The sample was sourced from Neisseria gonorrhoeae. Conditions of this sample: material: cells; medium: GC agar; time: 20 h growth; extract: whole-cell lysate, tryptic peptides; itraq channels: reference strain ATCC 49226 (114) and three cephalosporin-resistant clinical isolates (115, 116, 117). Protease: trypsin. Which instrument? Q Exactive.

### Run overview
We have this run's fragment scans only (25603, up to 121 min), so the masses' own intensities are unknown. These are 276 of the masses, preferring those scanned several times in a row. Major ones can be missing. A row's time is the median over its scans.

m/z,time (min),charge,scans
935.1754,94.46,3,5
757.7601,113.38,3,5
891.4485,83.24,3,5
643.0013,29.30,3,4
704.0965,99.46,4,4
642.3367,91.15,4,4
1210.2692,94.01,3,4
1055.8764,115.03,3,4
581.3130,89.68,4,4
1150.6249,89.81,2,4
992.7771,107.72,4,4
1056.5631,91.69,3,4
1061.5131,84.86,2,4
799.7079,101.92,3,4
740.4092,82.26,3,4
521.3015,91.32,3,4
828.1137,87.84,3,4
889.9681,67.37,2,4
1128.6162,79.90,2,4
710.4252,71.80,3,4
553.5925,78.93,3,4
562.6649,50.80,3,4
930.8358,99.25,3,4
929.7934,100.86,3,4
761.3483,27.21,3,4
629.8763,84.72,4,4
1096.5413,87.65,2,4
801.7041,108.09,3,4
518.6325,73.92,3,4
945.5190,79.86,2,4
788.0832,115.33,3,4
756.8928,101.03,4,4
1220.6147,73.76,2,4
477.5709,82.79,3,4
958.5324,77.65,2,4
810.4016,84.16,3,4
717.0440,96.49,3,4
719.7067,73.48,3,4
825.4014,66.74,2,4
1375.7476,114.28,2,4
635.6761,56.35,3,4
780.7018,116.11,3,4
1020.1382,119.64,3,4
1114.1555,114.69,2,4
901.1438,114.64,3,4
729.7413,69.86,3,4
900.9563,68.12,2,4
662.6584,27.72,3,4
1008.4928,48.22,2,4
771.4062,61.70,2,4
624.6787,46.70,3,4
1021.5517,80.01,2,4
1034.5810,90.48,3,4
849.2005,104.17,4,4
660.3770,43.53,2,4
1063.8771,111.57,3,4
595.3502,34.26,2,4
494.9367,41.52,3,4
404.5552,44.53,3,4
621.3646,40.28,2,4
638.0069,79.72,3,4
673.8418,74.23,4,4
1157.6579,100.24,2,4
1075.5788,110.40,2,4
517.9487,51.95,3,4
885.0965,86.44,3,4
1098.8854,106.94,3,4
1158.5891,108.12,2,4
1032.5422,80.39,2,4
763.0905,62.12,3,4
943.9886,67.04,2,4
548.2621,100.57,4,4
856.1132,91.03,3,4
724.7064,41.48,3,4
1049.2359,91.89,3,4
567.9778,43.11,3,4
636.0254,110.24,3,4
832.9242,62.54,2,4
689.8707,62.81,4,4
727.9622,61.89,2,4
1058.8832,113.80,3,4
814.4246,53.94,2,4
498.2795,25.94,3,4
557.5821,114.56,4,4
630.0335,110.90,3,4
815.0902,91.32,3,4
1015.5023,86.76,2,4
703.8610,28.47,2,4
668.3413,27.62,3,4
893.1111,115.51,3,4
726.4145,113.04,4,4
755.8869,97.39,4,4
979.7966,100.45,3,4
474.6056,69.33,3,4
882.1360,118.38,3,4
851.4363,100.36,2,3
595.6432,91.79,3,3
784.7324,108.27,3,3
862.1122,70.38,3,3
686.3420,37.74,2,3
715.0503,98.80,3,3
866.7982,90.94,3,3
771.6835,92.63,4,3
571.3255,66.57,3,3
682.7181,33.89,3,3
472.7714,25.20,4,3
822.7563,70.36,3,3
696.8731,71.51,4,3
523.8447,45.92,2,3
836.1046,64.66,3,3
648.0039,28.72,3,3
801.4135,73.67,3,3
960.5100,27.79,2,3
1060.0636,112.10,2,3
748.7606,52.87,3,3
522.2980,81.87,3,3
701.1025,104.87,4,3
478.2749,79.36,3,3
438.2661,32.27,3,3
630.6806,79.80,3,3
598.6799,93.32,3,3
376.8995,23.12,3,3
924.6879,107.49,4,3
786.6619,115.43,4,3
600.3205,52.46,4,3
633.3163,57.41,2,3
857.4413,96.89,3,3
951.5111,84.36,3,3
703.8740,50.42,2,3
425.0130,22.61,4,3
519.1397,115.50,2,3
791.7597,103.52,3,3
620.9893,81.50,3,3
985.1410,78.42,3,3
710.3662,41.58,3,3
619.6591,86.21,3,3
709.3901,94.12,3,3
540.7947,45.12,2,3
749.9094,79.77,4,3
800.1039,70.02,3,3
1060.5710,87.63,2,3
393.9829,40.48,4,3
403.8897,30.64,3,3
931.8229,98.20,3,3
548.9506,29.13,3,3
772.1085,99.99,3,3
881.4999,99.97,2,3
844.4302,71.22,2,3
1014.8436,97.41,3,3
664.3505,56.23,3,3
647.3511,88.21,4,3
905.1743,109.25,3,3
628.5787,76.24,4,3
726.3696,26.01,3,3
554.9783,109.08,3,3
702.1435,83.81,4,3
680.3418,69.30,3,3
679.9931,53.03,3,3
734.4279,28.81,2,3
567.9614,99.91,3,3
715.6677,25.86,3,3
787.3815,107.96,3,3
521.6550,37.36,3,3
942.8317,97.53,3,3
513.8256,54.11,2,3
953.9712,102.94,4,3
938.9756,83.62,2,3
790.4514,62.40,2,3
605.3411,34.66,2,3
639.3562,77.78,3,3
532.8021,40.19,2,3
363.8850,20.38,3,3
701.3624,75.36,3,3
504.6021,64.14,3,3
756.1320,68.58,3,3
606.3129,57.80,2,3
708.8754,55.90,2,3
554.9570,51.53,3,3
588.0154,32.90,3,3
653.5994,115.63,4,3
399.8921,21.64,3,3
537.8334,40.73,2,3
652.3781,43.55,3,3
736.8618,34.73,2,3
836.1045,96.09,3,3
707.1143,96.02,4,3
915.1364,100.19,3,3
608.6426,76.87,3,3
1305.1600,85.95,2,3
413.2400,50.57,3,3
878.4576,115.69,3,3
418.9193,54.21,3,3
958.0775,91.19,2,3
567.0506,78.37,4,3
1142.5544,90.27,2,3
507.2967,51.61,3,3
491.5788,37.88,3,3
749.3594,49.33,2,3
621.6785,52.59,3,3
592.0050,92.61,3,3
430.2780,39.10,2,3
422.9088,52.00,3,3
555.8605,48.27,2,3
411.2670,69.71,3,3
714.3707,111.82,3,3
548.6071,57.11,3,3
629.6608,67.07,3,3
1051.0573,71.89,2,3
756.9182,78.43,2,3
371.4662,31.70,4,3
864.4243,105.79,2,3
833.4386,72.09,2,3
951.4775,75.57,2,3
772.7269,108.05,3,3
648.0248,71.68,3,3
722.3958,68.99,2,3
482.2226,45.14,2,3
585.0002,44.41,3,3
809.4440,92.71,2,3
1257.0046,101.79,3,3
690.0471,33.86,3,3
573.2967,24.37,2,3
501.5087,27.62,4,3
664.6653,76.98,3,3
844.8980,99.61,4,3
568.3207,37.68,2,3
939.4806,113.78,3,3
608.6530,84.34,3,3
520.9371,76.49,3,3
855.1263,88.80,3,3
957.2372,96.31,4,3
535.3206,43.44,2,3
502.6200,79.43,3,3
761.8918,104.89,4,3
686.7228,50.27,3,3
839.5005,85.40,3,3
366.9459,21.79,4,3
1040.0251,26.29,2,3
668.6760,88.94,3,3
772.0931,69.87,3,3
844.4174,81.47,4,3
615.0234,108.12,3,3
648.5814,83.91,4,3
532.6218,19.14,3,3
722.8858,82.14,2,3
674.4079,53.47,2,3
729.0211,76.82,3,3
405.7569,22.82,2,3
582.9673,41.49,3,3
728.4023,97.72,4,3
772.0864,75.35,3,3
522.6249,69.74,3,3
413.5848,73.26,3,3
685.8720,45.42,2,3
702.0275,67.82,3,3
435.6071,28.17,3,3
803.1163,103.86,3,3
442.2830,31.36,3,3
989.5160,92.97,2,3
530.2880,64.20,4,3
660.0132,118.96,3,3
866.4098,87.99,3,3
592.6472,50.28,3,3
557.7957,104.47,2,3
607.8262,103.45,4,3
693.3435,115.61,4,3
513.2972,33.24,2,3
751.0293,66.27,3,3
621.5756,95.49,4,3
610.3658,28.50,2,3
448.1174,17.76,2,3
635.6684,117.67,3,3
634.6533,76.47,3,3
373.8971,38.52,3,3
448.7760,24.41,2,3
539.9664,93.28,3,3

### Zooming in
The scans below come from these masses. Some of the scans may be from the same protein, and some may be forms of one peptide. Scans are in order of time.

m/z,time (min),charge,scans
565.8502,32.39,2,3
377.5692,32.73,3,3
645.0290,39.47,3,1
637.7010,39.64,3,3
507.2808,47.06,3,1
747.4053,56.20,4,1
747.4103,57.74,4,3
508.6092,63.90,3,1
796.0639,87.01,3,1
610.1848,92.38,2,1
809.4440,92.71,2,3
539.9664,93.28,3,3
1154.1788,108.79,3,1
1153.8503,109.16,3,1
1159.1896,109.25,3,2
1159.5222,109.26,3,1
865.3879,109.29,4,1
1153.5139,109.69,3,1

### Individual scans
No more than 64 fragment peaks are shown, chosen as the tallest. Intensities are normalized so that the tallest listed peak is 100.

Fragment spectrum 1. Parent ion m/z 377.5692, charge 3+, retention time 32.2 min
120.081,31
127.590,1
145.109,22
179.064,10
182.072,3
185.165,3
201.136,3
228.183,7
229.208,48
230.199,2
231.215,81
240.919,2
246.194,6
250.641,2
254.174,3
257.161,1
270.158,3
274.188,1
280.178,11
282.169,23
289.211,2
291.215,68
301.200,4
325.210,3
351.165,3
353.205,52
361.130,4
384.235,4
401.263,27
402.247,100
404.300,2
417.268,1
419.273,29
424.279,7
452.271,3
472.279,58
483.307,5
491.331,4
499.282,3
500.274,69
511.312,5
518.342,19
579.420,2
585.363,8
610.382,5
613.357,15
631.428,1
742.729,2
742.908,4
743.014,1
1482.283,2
Assigned peaks:
120.081 → F immonium
145.109 → cleaved tag
250.641 → b3^2+
254.174 → a1
274.188 → y1-NH3
282.169 → b1
291.215 → y1
325.210 → a2
353.205 → b2
401.263 → y2-H2O
402.247 → y2-NH3
419.273 → y2
472.279 → a3
500.274 → b3
518.342 → y3
585.363 → a4
613.357 → b4
631.428 → y4
Best hit: (itraq4)-HAFLVQK(itraq4), probability 0.99
Protein: Outer membrane protein assembly factor BamC (bamC, A0AAX2TP07)

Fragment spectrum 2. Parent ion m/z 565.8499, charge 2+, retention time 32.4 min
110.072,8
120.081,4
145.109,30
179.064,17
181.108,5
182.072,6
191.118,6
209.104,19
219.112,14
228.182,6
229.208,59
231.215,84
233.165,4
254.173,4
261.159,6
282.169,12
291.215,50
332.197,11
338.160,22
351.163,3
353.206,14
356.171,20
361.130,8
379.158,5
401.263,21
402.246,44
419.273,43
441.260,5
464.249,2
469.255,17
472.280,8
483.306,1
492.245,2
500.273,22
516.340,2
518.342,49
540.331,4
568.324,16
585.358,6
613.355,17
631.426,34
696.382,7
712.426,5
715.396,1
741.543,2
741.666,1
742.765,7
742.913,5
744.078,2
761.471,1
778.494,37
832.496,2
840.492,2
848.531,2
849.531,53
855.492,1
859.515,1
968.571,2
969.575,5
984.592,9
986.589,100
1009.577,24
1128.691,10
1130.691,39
The same neutral mass as scan 1, at another charge and at about the same time. The peaks in common include scan 1's b1, b2, b3, b4, y1, y2, y3 and y4.
Assigned peaks:
110.072 → H immonium
120.081 → F immonium
145.109 → cleaved tag
254.173 → a1
282.169 → b1
291.215 → y1
332.197 → AFL internal
353.206 → b2
401.263 → y2-H2O
402.246 → y2-NH3
419.273 → y2
472.280 → a3
500.273 → b3
518.342 → y3
613.355 → b4
631.426 → y4
712.426 → b5
761.471 → y5-NH3
778.494 → y5
840.492 → b6
849.531 → y6
1130.691 → parent
Best hit: (itraq4)-HAFLVQK(itraq4), probability 0.99
Protein: Outer membrane protein assembly factor BamC (bamC, A0AAX2TP07)

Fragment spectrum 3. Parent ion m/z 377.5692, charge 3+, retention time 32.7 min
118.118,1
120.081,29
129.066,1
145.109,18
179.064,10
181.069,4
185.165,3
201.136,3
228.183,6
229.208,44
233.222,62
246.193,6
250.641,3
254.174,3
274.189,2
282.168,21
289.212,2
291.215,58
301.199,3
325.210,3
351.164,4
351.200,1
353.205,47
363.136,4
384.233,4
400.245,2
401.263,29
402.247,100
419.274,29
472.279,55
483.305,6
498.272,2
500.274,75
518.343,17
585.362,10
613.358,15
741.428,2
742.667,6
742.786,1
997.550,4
The same precursor as scan 1. Shared peaks include scan 1's b1, b2, b3, b3^2+, b4, y1, y2 and y3.
Assigned peaks:
120.081 → F immonium
145.109 → cleaved tag
250.641 → b3^2+
254.174 → a1
274.189 → y1-NH3
282.168 → b1
291.215 → y1
325.210 → a2
353.205 → b2
401.263 → y2-H2O
402.247 → y2-NH3
419.274 → y2
472.279 → a3
500.274 → b3
518.343 → y3
585.362 → a4
613.358 → b4
Best hit: (itraq4)-HAFLVQK(itraq4), probability 0.99
Protein: Outer membrane protein assembly factor BamC (bamC, A0AAX2TP07)

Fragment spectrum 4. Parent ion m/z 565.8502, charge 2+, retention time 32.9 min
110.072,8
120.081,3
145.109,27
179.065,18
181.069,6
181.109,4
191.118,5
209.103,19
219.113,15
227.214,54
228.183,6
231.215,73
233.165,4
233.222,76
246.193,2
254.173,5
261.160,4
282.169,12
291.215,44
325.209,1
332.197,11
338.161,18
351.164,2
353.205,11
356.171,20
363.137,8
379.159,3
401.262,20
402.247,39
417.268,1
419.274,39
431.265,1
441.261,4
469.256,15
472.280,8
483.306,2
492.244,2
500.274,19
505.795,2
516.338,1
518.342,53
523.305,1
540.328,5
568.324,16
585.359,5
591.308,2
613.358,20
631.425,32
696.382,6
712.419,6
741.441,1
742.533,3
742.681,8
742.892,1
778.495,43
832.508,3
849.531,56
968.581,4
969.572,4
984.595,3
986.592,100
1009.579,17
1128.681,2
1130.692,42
The same neutral mass as scan 1, in a different charge state. Shared peaks include that scan's b1, b2, b3, b4, y1, y2, y3 and y4.
Assigned peaks:
110.072 → H immonium
120.081 → F immonium
145.109 → cleaved tag
254.173 → a1
282.169 → b1
291.215 → y1
325.209 → a2
332.197 → AFL internal
353.205 → b2
401.262 → y2-H2O
402.247 → y2-NH3
419.274 → y2
431.265 → AFLV internal
472.280 → a3
500.274 → b3
518.342 → y3
613.358 → b4
631.425 → y4
778.495 → y5
832.508 → y6-NH3
849.531 → y6
1130.692 → parent
Best hit: (itraq4)-HAFLVQK(itraq4), probability 0.99
Protein: Outer membrane protein assembly factor BamC (bamC, A0AAX2TP07)

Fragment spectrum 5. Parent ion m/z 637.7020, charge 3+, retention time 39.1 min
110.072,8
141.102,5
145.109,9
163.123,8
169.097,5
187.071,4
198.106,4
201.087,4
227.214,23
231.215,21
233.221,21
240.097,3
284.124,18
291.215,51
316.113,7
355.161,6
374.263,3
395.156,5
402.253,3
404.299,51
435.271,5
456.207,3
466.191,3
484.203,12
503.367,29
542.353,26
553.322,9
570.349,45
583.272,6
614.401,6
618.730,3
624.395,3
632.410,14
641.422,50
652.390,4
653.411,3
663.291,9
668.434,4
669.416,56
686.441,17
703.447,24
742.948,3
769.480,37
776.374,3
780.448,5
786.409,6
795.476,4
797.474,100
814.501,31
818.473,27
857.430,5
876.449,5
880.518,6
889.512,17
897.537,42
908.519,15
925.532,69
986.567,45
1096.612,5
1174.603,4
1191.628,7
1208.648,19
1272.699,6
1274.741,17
Assigned peaks:
141.102 → PA-CO internal
145.109 → cleaved tag
169.097 → PA internal
187.071 → AD internal
201.087 → AE internal
284.124 → PAD internal
291.215 → y1
316.113 → DAE internal
355.161 → PADA internal
374.263 → a2
404.299 → y2
484.203 → PADAE internal
503.367 → y3
542.353 → a4
553.322 → b4-NH3
570.349 → b4
583.272 → PADAEV internal
614.401 → y4-H2O
632.410 → y4
641.422 → a5
652.390 → b5-NH3
669.416 → b5
703.447 → y5
769.480 → a6
780.448 → b6-NH3
797.474 → b6
818.473 → y6
889.512 → y7
897.537 → a7
925.532 → b7
986.567 → y8
1096.612 → y9-H2O
1191.628 → b10-NH3
1208.648 → b10
Best hit: (itraq4)-RTPAVQQPADAEVLK(itraq4), probability 0.99
Protein: Outer membrane protein assembly factor BamC (bamC, A0AAX2TP07)

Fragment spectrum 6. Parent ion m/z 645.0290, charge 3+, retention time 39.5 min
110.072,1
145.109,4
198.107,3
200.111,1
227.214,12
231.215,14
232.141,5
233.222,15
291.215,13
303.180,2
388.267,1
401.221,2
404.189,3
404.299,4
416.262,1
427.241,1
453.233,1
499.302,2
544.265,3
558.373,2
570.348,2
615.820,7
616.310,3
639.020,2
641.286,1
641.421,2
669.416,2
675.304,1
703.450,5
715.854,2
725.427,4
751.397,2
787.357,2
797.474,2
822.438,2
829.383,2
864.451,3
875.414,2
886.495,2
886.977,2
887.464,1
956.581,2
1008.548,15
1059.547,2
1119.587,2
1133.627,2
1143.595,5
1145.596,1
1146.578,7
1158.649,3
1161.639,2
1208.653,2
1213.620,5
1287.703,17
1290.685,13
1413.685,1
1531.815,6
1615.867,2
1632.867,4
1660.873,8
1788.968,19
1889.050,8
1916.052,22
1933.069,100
Compared with scan 5, this peptide measures about 21.98 Da heavier. The peaks in common include scan 5's b4, b5, b6, y1, y2 and y5. Shifted by that mass: scan 5's y8 to 1008.548.
Assigned peaks:
145.109 → cleaved tag
291.215 → y1
404.299 → y2
570.348 → b4
615.820 → b10^2+
639.020 → parent-H2O^3+
641.421 → a5
669.416 → b5
703.450 → y5
715.854 → b12^2+
797.474 → b6
822.438 → y6-H2O
1008.548 → y8
1119.587 → y9-NH3
1413.685 → b12-NH3
1531.815 → y13
1632.867 → y14
1933.069 → parent
Best hit: (itraq4)-RTPAVQQPADAEVLK(itraq4) with a sodium ion in place of a proton (+21.982 Da); the site is not settled, probability 0.90
Protein: Outer membrane protein assembly factor BamC (bamC, A0AAX2TP07)

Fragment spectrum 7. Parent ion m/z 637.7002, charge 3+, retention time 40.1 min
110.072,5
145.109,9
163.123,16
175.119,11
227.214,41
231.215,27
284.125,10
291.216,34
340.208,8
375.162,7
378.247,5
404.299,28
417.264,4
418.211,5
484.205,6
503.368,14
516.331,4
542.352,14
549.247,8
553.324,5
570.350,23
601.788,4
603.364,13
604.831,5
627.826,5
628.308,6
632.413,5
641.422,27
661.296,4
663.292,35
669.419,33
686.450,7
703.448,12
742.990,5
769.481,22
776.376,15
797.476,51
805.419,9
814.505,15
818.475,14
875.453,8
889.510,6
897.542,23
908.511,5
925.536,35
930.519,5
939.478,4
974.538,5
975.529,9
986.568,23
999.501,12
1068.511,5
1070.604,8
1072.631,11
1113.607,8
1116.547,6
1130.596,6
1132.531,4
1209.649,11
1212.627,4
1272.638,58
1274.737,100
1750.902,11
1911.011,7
The same precursor as scan 5. Shared peaks include that scan's y1, y2, y3, y4, y5, y6, y7 and y8.
Assigned peaks:
145.109 → cleaved tag
284.125 → PAD internal
291.216 → y1
404.299 → y2
484.205 → PADAE internal
503.368 → y3
542.352 → a4
553.324 → b4-NH3
570.350 → b4
604.831 → b10^2+
632.413 → y4
641.422 → a5
669.419 → b5
703.448 → y5
769.481 → a6
797.476 → b6
818.475 → y6
889.510 → y7
897.542 → a7
908.511 → b7-NH3
925.536 → b7
986.568 → y8
Best hit: (itraq4)-RTPAVQQPADAEVLK(itraq4), probability 0.99
Protein: Outer membrane protein assembly factor BamC (bamC, A0AAX2TP07)

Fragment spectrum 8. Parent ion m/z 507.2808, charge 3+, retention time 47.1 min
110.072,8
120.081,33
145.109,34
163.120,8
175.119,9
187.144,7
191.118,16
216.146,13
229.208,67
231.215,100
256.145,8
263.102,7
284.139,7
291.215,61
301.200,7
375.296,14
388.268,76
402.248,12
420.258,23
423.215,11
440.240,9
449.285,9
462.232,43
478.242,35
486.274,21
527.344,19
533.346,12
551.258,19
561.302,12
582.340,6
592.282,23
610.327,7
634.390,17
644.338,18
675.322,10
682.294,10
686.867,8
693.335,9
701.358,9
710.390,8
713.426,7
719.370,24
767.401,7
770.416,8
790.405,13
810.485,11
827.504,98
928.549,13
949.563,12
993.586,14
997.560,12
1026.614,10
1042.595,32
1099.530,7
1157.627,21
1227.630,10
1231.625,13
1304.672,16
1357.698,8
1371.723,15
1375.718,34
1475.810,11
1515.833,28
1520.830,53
Assigned peaks:
120.081 → F immonium
145.109 → cleaved tag
216.146 → b1
291.215 → y1
388.268 → y2
440.240 → PWR internal
478.242 → b3
527.344 → y3-NH3
592.282 → b4
644.338 → y9-NH3^2+
675.322 → b5-H2O
693.335 → b5
713.426 → y4-NH3
810.485 → y5-NH3
827.504 → y5
928.549 → y6
1042.595 → y7
1157.627 → y8
1304.672 → y9
Best hit: (itraq4)-AFDNTPWRPK(itraq4), probability 0.99
Protein: Pilin glycosylation protein (pglC, A0AB74EC62)

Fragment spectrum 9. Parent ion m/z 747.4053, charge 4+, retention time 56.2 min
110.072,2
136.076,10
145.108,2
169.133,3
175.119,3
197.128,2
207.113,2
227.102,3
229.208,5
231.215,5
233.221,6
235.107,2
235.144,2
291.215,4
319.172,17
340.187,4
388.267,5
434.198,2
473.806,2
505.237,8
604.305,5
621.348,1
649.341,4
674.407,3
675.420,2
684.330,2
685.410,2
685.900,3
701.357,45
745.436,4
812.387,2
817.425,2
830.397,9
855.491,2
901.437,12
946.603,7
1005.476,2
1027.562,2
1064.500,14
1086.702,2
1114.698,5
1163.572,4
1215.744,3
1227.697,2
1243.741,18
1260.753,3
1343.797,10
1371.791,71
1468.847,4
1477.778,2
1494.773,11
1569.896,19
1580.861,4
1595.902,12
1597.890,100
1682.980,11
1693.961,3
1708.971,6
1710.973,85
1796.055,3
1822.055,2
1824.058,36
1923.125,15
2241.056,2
Assigned peaks:
136.076 → Y immonium
145.108 → cleaved tag
169.133 → PV-CO internal
175.119 → y1
197.128 → PV internal
207.113 → YA-CO internal
227.102 → PE internal
235.107 → YA internal
319.172 → y3
340.187 → PEL internal
434.198 → y4
473.806 → b5^2+
505.237 → y5
604.305 → y6
674.407 → b4
684.330 → y7-NH3
701.357 → y7
812.387 → y8-H2O
830.397 → y8
901.437 → y9
946.603 → b5
1064.500 → y10
1086.702 → a7
1114.698 → b7
1163.572 → y11
1215.744 → a8
1243.741 → b8
1343.797 → a9
1371.791 → b9
1468.847 → b10
1569.896 → a11
1580.861 → b11-NH3
1597.890 → b11
1682.980 → a12
1693.961 → b12-NH3
1710.973 → b12
1796.055 → a13
1824.058 → b13
1923.125 → b14
Best hit: (itraq4)-GK(itraq4)AEK(itraq4)PAEQPELIVYAEPVADGSR, probability 0.90
Protein: Outer membrane protein assembly factor BamC (bamC, A0AAX2TP07)

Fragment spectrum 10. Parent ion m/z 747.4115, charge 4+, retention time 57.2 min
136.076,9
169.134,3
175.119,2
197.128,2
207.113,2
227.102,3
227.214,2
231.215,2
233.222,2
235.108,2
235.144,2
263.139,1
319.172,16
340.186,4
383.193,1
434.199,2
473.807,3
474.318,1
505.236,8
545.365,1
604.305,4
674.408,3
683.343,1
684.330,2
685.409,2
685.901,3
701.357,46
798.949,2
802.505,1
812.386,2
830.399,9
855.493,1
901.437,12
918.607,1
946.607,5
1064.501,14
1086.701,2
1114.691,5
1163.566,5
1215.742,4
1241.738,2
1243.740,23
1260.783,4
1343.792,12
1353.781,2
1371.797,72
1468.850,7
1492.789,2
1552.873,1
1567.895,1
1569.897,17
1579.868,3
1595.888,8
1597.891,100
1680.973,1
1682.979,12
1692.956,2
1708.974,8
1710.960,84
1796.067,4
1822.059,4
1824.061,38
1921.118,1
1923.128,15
Same precursor as scan 9. Recurring here: scan 9's y4, y5, y6, y7, y8, y9, y10 and y11.
Assigned peaks:
136.076 → Y immonium
169.134 → PV-CO internal
175.119 → y1
197.128 → PV internal
207.113 → YA-CO internal
227.102 → PE internal
235.108 → YA internal
235.144 → VY-CO internal
263.139 → VY internal
319.172 → y3
340.186 → PEL internal
383.193 → PVAD internal
434.199 → y4
473.807 → b5^2+
505.236 → y5
545.365 → b3
604.305 → y6
674.408 → b4
683.343 → y7-H2O
684.330 → y7-NH3
701.357 → y7
812.386 → y8-H2O
830.399 → y8
901.437 → y9
918.607 → a5
946.607 → b5
1064.501 → y10
1086.701 → a7
1114.691 → b7
1163.566 → y11
1215.742 → a8
1243.740 → b8
1353.781 → b9-H2O
1371.797 → b9
1468.850 → b10
1569.897 → a11
1579.868 → b11-H2O
1597.891 → b11
1692.956 → b12-H2O
1796.067 → a13
1824.061 → b13
1923.128 → b14
Best hit: (itraq4)-GK(itraq4)AEK(itraq4)PAEQPELIVYAEPVADGSR, probability 0.99
Protein: Outer membrane protein assembly factor BamC (bamC, A0AAX2TP07)

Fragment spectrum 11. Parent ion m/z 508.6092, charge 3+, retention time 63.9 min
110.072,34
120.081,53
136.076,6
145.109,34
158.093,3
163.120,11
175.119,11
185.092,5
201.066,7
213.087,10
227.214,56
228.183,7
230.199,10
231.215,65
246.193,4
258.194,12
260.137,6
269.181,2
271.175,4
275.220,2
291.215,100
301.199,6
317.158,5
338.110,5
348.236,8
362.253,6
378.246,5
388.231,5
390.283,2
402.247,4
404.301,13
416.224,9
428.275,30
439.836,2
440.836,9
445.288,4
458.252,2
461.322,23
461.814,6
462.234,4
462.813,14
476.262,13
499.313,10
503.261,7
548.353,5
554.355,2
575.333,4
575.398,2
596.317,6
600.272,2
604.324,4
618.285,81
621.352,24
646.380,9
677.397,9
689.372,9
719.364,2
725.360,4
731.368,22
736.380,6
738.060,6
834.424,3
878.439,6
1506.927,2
Assigned peaks:
110.072 → H immonium
120.081 → F immonium
145.109 → cleaved tag
260.137 → b1
291.215 → y1
317.158 → b2
388.231 → a3
416.224 → b3
428.275 → y2
499.313 → y3
503.261 → b4
600.272 → b5-H2O
618.285 → b5
646.380 → y4
731.368 → b6
878.439 → b7
Best hit: (itraq4)-N(deam)GVSDIFFAHK(itraq4), probability 0.99
Protein: Outer membrane protein assembly factor BamC (bamC, A0AAX2TP07)

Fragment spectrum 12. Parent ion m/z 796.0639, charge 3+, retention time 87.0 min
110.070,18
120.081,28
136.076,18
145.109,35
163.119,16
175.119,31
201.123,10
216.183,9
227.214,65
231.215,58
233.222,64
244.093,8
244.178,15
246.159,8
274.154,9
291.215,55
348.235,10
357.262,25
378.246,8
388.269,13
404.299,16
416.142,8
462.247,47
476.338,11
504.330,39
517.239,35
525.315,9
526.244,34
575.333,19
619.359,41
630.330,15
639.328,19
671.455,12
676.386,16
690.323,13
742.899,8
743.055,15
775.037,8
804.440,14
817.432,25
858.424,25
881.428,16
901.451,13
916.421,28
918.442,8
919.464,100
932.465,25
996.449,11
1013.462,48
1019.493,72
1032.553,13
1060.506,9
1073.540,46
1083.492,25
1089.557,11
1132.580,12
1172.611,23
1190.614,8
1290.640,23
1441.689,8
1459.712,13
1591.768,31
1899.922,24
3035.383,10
Assigned peaks:
120.081 → F immonium
145.109 → cleaved tag
175.119 → y1
216.183 → a1
244.178 → b1
357.262 → b2
416.142 → N(deam)GQD internal
462.247 → y4-CH4SO
476.338 → a3
504.330 → b3
526.244 → y4
575.333 → y5-CH4SO
619.359 → b4
639.328 → y5
676.386 → b5
804.440 → b6
817.432 → y7-CH4SO
881.428 → y7
901.451 → b7-H2O
919.464 → b7
932.465 → y8-CH4SO
996.449 → y8
1019.493 → y9-CH4SO
1032.553 → b8
1083.492 → y9
1089.557 → b9
1132.580 → y10-CH4SO
1172.611 → b10-H2O
1190.614 → b10
1290.640 → y12-CH4SO
Best hit: (itraq4)-VLFN(deam)GQDLGTLSDNQIGFM(ox)R, probability 0.99
Protein: Cell division ATP-binding protein FtsE (ftsE, A0AAQ1E8X0)

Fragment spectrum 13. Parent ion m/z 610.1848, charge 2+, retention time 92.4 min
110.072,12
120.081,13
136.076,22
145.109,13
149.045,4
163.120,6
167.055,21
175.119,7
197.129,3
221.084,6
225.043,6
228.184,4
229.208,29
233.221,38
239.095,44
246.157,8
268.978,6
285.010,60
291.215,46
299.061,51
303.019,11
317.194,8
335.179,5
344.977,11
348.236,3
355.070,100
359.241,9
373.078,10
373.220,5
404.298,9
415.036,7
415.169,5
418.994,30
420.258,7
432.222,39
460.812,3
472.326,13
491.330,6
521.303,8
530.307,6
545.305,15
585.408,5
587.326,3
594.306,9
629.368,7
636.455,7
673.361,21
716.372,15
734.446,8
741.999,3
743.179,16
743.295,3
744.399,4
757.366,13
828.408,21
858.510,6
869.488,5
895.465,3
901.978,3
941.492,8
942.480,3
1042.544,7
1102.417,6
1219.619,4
Assigned peaks: none made
Best hit: no confident match

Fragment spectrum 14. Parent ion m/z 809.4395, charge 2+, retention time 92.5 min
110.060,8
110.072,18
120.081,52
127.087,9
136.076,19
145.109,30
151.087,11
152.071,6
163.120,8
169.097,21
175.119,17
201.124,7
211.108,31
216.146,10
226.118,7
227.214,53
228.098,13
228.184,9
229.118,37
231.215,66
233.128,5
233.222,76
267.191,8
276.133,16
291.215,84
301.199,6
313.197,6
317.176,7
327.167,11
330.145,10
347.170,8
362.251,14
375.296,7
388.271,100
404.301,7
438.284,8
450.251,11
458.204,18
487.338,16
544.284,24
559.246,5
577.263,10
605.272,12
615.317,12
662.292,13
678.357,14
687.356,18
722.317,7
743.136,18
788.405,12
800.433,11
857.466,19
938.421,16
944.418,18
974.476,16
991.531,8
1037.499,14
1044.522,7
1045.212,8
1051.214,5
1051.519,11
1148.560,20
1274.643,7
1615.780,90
Assigned peaks:
120.081 → F immonium
136.076 → Y immonium
145.109 → cleaved tag
216.146 → b1
291.215 → y1
438.284 → y2
450.251 → b3
678.357 → b5
800.433 → parent-H2O^2+
Best hit: (itraq4)-AYALDIM(ox)ELFK(itraq4), probability 0.90
Protein: Cell division ATP-binding protein FtsE (ftsE, A0AAQ1E8X0)

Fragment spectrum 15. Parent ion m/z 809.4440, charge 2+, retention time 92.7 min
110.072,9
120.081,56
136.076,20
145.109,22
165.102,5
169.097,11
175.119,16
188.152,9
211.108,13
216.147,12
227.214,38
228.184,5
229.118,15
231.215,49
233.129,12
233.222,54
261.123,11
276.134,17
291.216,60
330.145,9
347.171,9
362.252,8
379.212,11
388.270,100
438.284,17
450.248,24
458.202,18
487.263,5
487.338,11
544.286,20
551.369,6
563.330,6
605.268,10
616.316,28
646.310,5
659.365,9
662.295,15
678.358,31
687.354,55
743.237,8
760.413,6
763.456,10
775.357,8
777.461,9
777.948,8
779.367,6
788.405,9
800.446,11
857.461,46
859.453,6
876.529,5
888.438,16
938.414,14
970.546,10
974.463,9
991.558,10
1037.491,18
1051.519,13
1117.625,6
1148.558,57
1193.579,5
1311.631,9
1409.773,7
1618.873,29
Same precursor as scan 14 and at about the same time. Recurring here: that scan's b1, b3, b5, y1 and y2.
Assigned peaks:
120.081 → F immonium
136.076 → Y immonium
145.109 → cleaved tag
188.152 → a1
216.147 → b1
291.216 → y1
379.212 → b2
438.284 → y2
450.248 → b3
551.369 → y3
563.330 → b4
678.358 → b5
800.446 → parent-H2O^2+
876.529 → y6-CH4SO
991.558 → y7-CH4SO
Best hit: (itraq4)-AYALDIM(ox)ELFK(itraq4), probability 0.99
Protein: Cell division ATP-binding protein FtsE (ftsE, A0AAQ1E8X0)

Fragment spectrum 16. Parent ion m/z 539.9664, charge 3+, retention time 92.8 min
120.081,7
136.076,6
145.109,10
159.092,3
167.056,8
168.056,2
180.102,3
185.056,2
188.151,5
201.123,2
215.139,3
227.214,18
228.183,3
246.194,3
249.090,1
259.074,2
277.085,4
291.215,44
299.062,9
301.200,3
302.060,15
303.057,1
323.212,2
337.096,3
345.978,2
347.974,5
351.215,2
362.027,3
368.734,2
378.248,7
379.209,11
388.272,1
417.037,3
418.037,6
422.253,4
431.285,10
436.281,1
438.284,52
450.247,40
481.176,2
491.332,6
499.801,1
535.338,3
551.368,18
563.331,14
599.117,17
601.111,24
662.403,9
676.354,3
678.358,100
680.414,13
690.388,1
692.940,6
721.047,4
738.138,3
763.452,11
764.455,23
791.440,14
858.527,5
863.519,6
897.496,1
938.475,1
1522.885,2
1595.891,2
Same neutral mass as scan 15, in a different charge state and at about the same time. Recurring here: scan 15's b2, b3, b4, b5, y1, y2 and y3.
Assigned peaks:
120.081 → F immonium
136.076 → Y immonium
145.109 → cleaved tag
188.151 → a1
249.090 → M(ox)E-CO internal
259.074 → M(ox)E-H2O internal
277.085 → M(ox)E internal
291.215 → y1
351.215 → a2
379.209 → b2
422.253 → a3
438.284 → y2
450.247 → b3
535.338 → a4
551.368 → y3
563.331 → b4
662.403 → y4-H2O
678.358 → b5
680.414 → y4
763.452 → a6
791.440 → b6
938.475 → b7
Best hit: (itraq4)-AYALDIM(ox)ELFK(itraq4), probability 0.99
Protein: Cell division ATP-binding protein FtsE (ftsE, A0AAQ1E8X0)

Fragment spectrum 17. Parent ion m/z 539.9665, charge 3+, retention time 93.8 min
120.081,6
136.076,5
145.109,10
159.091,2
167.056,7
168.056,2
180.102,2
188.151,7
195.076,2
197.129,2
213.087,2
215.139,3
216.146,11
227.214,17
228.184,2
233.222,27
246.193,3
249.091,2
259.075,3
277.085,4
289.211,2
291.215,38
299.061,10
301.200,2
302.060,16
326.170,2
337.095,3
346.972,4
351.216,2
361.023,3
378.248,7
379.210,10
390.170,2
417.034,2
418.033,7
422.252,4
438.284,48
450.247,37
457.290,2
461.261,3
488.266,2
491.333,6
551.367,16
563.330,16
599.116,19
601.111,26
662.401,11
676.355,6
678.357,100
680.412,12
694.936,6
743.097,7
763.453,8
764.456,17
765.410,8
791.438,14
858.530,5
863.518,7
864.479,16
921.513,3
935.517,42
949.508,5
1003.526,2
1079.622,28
The same precursor as scan 16. Shared peaks include scan 16's b3, b4, b5, b6, y1, y2, y3 and y4.
Assigned peaks:
120.081 → F immonium
136.076 → Y immonium
145.109 → cleaved tag
188.151 → a1
216.146 → b1
249.091 → M(ox)E-CO internal
259.075 → M(ox)E-H2O internal
277.085 → M(ox)E internal
291.215 → y1
351.216 → a2
379.210 → b2
390.170 → IM(ox)E internal
422.252 → a3
438.284 → y2
450.247 → b3
551.367 → y3
563.330 → b4
662.401 → y4-H2O
678.357 → b5
680.412 → y4
791.438 → b6
1003.526 → b8-CH4SO
Best hit: (itraq4)-AYALDIM(ox)ELFK(itraq4), probability 0.99
Protein: Cell division ATP-binding protein FtsE (ftsE, A0AAQ1E8X0)

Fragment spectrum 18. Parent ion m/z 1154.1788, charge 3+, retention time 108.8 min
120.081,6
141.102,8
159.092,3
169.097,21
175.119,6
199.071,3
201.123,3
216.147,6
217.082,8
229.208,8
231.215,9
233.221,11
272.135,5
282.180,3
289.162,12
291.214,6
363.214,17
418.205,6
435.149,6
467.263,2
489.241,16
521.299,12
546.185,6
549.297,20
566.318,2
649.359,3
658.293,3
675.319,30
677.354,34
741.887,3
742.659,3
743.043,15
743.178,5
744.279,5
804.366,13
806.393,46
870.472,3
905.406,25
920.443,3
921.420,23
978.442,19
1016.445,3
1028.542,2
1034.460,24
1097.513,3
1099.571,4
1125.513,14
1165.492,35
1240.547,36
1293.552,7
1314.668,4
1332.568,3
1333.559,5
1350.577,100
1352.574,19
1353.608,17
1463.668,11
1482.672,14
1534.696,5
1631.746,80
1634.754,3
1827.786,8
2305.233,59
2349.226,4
Assigned peaks:
120.081 → F immonium
141.102 → PA-CO internal
159.092 → W immonium
169.097 → PA internal
175.119 → y1
199.071 → ES-H2O internal
216.147 → b1
217.082 → ES internal
272.135 → y2-NH3
282.180 → PAI internal
289.162 → y2
363.214 → b2
418.205 → y3
435.149 → N(deam)GFD internal
467.263 → PAIGQ internal
489.241 → y4
521.299 → a3
549.297 → b3
649.359 → a4
658.293 → y5-NH3
675.319 → y5
677.354 → b4
804.366 → y6
806.393 → b5
905.406 → y7
921.420 → b6
978.442 → b7
1016.445 → y8-H2O
1034.460 → y8
1097.513 → a8
1125.513 → b8
1165.492 → y9
1240.547 → b9
1293.552 → y10
1332.568 → y11-H2O
1333.559 → y11-NH3
1350.577 → y11
1353.608 → b10
1463.668 → y12
1482.672 → b11
1534.696 → y13
1631.746 → y14
1827.786 → b14
Best hit: (itraq4)-AFWQEN(deam)GFDIESEEPAIGQMETEWAENR via the M+2 peak, probability 0.90
Protein: Outer membrane protein assembly factor BamC (bamC, A0AAX2TP07)

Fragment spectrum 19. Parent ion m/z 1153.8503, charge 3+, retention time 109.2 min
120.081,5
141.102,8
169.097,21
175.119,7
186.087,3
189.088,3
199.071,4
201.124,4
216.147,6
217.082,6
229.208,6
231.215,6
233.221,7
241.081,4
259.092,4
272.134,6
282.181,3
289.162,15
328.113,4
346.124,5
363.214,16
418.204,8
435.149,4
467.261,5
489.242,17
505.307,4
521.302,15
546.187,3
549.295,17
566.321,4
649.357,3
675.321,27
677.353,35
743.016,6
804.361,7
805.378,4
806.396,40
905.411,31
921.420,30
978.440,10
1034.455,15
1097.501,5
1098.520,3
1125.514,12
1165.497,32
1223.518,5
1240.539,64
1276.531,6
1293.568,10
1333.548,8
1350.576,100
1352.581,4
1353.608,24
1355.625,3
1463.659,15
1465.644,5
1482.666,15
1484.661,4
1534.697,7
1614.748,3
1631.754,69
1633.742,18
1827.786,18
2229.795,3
Assigned peaks:
120.081 → F immonium
141.102 → PA-CO internal
169.097 → PA internal
175.119 → y1
186.087 → GQ internal
189.088 → ES-CO internal
199.071 → ES-H2O internal
216.147 → b1
217.082 → ES internal
241.081 → EE-H2O internal
259.092 → EE internal
272.134 → y2-NH3
282.181 → PAI internal
289.162 → y2
328.113 → ESE-H2O internal
346.124 → ESE internal
363.214 → b2
418.204 → y3
435.149 → N(deam)GFD internal
467.261 → PAIGQ internal
489.242 → y4
521.302 → a3
549.295 → b3
649.357 → a4
675.321 → y5
677.353 → b4
804.361 → y6
806.396 → b5
905.411 → y7
921.420 → b6
978.440 → b7
1034.455 → y8
1125.514 → b8
1165.497 → y9
1223.518 → b9-NH3
1240.539 → b9
1276.531 → y10-NH3
1333.548 → y11-NH3
1350.576 → y11
1463.659 → y12
1465.644 → b11-NH3
1482.666 → b11
1534.697 → y13
1631.754 → y14
1827.786 → b14
Best hit: (itraq4)-AFWQEN(deam)GFDIESEEPAIGQMETEWAENR via the M+1 peak, probability 0.90
Protein: Outer membrane protein assembly factor BamC (bamC, A0AAX2TP07)

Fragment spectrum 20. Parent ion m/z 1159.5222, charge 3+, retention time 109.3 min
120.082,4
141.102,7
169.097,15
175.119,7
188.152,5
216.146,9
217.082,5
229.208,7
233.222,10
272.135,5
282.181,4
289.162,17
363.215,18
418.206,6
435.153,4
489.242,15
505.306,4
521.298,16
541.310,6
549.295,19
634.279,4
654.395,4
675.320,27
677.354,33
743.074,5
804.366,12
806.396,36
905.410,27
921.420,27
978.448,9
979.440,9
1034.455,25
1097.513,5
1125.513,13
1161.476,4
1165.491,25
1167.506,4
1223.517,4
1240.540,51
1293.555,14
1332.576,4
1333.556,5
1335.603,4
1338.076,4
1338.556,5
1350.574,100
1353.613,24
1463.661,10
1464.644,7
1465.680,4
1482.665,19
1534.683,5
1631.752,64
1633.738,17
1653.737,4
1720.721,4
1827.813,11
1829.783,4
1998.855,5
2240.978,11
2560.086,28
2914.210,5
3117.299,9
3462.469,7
Assigned peaks:
120.082 → F immonium
141.102 → PA-CO internal
169.097 → PA internal
175.119 → y1
188.152 → a1
216.146 → b1
217.082 → ES internal
272.135 → y2-NH3
282.181 → PAI internal
289.162 → y2
363.215 → b2
418.206 → y3
435.153 → N(deam)GFD internal
489.242 → y4
521.298 → a3
549.295 → b3
675.320 → y5
677.354 → b4
804.366 → y6
806.396 → b5
905.410 → y7
921.420 → b6
978.448 → b7
1034.455 → y8
1097.513 → a8
1125.513 → b8
1223.517 → b9-NH3
1240.540 → b9
1335.603 → b10-H2O
1353.613 → b10
1464.644 → b11-H2O
1482.665 → b11
Best hit: (itraq4)-AFWQEN(deam)GFDIESEEPAIGQM(ox)ETEWAENR via the M+2 peak, probability 0.90
Protein: Outer membrane protein assembly factor BamC (bamC, A0AAX2TP07)

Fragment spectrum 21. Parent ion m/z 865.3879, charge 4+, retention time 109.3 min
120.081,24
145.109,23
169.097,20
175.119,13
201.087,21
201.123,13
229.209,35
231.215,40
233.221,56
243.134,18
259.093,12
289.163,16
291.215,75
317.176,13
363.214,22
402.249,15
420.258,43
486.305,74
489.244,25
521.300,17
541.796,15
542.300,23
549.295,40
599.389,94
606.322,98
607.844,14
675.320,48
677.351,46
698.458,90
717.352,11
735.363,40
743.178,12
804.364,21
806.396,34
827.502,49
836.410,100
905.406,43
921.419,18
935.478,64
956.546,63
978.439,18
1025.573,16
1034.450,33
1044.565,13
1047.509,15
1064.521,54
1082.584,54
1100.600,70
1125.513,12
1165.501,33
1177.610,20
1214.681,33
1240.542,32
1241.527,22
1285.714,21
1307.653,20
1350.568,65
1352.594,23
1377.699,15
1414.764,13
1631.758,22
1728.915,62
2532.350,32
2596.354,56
Assigned peaks:
120.081 → F immonium
145.109 → cleaved tag
175.119 → y1
289.163 → y2
363.214 → b2
489.244 → y4
521.300 → a3
549.295 → b3
675.320 → y5
677.351 → b4
804.364 → y6
806.396 → b5
905.406 → y7
921.419 → b6
978.439 → b7
1034.450 → y8
1125.513 → b8
1165.501 → y9
1240.542 → b9
1350.568 → y11
1631.758 → y14
Best hit: (itraq4)-AFWQEN(deam)GFDIESEEPAIGQMETEWAENR, probability 0.99
Protein: Outer membrane protein assembly factor BamC (bamC, A0AAX2TP07)

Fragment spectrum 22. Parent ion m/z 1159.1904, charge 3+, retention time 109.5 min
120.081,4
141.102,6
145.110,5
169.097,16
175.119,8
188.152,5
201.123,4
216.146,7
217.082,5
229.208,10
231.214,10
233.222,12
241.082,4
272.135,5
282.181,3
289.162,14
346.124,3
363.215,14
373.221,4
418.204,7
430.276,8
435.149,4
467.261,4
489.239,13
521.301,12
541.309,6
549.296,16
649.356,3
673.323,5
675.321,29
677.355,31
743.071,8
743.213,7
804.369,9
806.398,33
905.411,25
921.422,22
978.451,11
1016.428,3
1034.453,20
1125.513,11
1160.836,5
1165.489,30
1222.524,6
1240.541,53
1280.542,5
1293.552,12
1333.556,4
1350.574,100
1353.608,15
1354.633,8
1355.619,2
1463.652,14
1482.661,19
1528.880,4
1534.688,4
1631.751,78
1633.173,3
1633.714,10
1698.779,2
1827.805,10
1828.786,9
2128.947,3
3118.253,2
Assigned peaks:
120.081 → F immonium
141.102 → PA-CO internal
145.110 → cleaved tag
169.097 → PA internal
175.119 → y1
188.152 → a1
216.146 → b1
217.082 → ES internal
272.135 → y2-NH3
282.181 → PAI internal
289.162 → y2
346.124 → ESE internal
363.215 → b2
418.204 → y3
435.149 → N(deam)GFD internal
467.261 → PAIGQ internal
489.239 → y4
521.301 → a3
549.296 → b3
649.356 → a4
675.321 → y5
677.355 → b4
804.369 → y6
806.398 → b5
905.411 → y7
921.422 → b6
978.451 → b7
1034.453 → y8
1125.513 → b8
1222.524 → b9-H2O
1240.541 → b9
1482.661 → b11
Best hit: (itraq4)-AFWQEN(deam)GFDIESEEPAIGQM(ox)ETEWAENR via the M+1 peak, probability 0.90
Protein: Outer membrane protein assembly factor BamC (bamC, A0AAX2TP07)

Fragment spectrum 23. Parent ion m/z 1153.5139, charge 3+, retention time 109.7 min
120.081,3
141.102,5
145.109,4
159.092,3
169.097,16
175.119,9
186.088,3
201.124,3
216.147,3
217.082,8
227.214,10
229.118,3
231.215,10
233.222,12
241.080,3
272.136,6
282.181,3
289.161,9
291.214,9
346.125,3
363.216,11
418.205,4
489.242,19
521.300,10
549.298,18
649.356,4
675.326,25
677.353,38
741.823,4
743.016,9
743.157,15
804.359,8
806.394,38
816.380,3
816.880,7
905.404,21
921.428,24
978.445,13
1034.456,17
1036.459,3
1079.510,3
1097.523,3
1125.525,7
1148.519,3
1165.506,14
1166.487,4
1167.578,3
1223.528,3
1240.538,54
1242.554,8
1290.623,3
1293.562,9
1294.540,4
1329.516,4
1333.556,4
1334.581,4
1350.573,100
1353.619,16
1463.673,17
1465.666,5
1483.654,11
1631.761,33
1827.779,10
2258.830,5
The same neutral mass as scan 21, in a different charge state and at about the same time. The peaks in common include that scan's y4, y5, y6, y7, y8, y9, y11 and y14.
Assigned peaks:
120.081 → F immonium
141.102 → PA-CO internal
145.109 → cleaved tag
159.092 → W immonium
169.097 → PA internal
175.119 → y1
186.088 → GQ internal
201.124 → DI-CO internal
216.147 → b1
217.082 → ES internal
229.118 → DI internal
272.136 → y2-NH3
282.181 → PAI internal
289.161 → y2
346.125 → ESE internal
363.216 → b2
418.205 → y3
489.242 → y4
521.300 → a3
549.298 → b3
649.356 → a4
675.326 → y5
677.353 → b4
804.359 → y6
806.394 → b5
816.380 → y14^2+
905.404 → y7
921.428 → b6
978.445 → b7
1034.456 → y8
1097.523 → a8
1125.525 → b8
1165.506 → y9
1223.528 → b9-NH3
1240.538 → b9
1293.562 → y10
1333.556 → y11-NH3
1350.573 → y11
1353.619 → b10
1463.673 → y12
1465.666 → b11-NH3
1631.761 → y14
1827.779 → b14
Best hit: (itraq4)-AFWQEN(deam)GFDIESEEPAIGQMETEWAENR, probability 0.99
Protein: Outer membrane protein assembly factor BamC (bamC, A0AAX2TP07)

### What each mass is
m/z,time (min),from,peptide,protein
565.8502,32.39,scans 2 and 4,(itraq4)-HAFLVQK(itraq4),bamC
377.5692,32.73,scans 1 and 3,(itraq4)-HAFLVQK(itraq4),bamC
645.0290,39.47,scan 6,(itraq4)-RTPAVQQPADAEVLK(itraq4) with a sodium ion in place of a proton (+21.982 Da) (unlocalised),bamC
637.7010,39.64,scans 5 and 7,(itraq4)-RTPAVQQPADAEVLK(itraq4),bamC
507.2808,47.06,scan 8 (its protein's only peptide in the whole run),(itraq4)-AFDNTPWRPK(itraq4),pglC (rests on one peptide)
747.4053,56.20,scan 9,(itraq4)-GK(itraq4)AEK(itraq4)PAEQPELIVYAEPVADGSR,bamC
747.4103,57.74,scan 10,(itraq4)-GK(itraq4)AEK(itraq4)PAEQPELIVYAEPVADGSR,bamC
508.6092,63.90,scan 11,(itraq4)-N(deam)GVSDIFFAHK(itraq4),bamC
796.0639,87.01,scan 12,(itraq4)-VLFN(deam)GQDLGTLSDNQIGFM(ox)R,ftsE
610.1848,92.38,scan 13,not assigned,-
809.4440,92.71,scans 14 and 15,(itraq4)-AYALDIM(ox)ELFK(itraq4),ftsE
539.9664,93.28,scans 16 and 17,(itraq4)-AYALDIM(ox)ELFK(itraq4),ftsE
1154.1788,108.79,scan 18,(itraq4)-AFWQEN(deam)GFDIESEEPAIGQMETEWAENR via the M+2 peak,bamC
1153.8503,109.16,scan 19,(itraq4)-AFWQEN(deam)GFDIESEEPAIGQMETEWAENR via the M+1 peak,bamC
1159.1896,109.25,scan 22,(itraq4)-AFWQEN(deam)GFDIESEEPAIGQM(ox)ETEWAENR via the M+1 peak,bamC
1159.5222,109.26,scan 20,(itraq4)-AFWQEN(deam)GFDIESEEPAIGQM(ox)ETEWAENR via the M+2 peak,bamC
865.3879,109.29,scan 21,(itraq4)-AFWQEN(deam)GFDIESEEPAIGQMETEWAENR,bamC
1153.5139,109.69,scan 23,(itraq4)-AFWQEN(deam)GFDIESEEPAIGQMETEWAENR,bamC

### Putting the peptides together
- Scans 1, 2, 3, 4, 5, 6, 7, 9, 10, 11, 18, 19, 20, 21, 22 and 23: 5 peptides of Outer membrane protein assembly factor BamC (bamC, A0AAX2TP07). These scans cover residues 97-111, 143-170, 208-218, 318-324 and 347-370 of its 398 residues.
- Scans 12, 14, 15, 16 and 17: 2 peptides of Cell division ATP-binding protein FtsE (ftsE, A0AAQ1E8X0). These scans cover residues 59-78 and 171-181 of its 216 residues.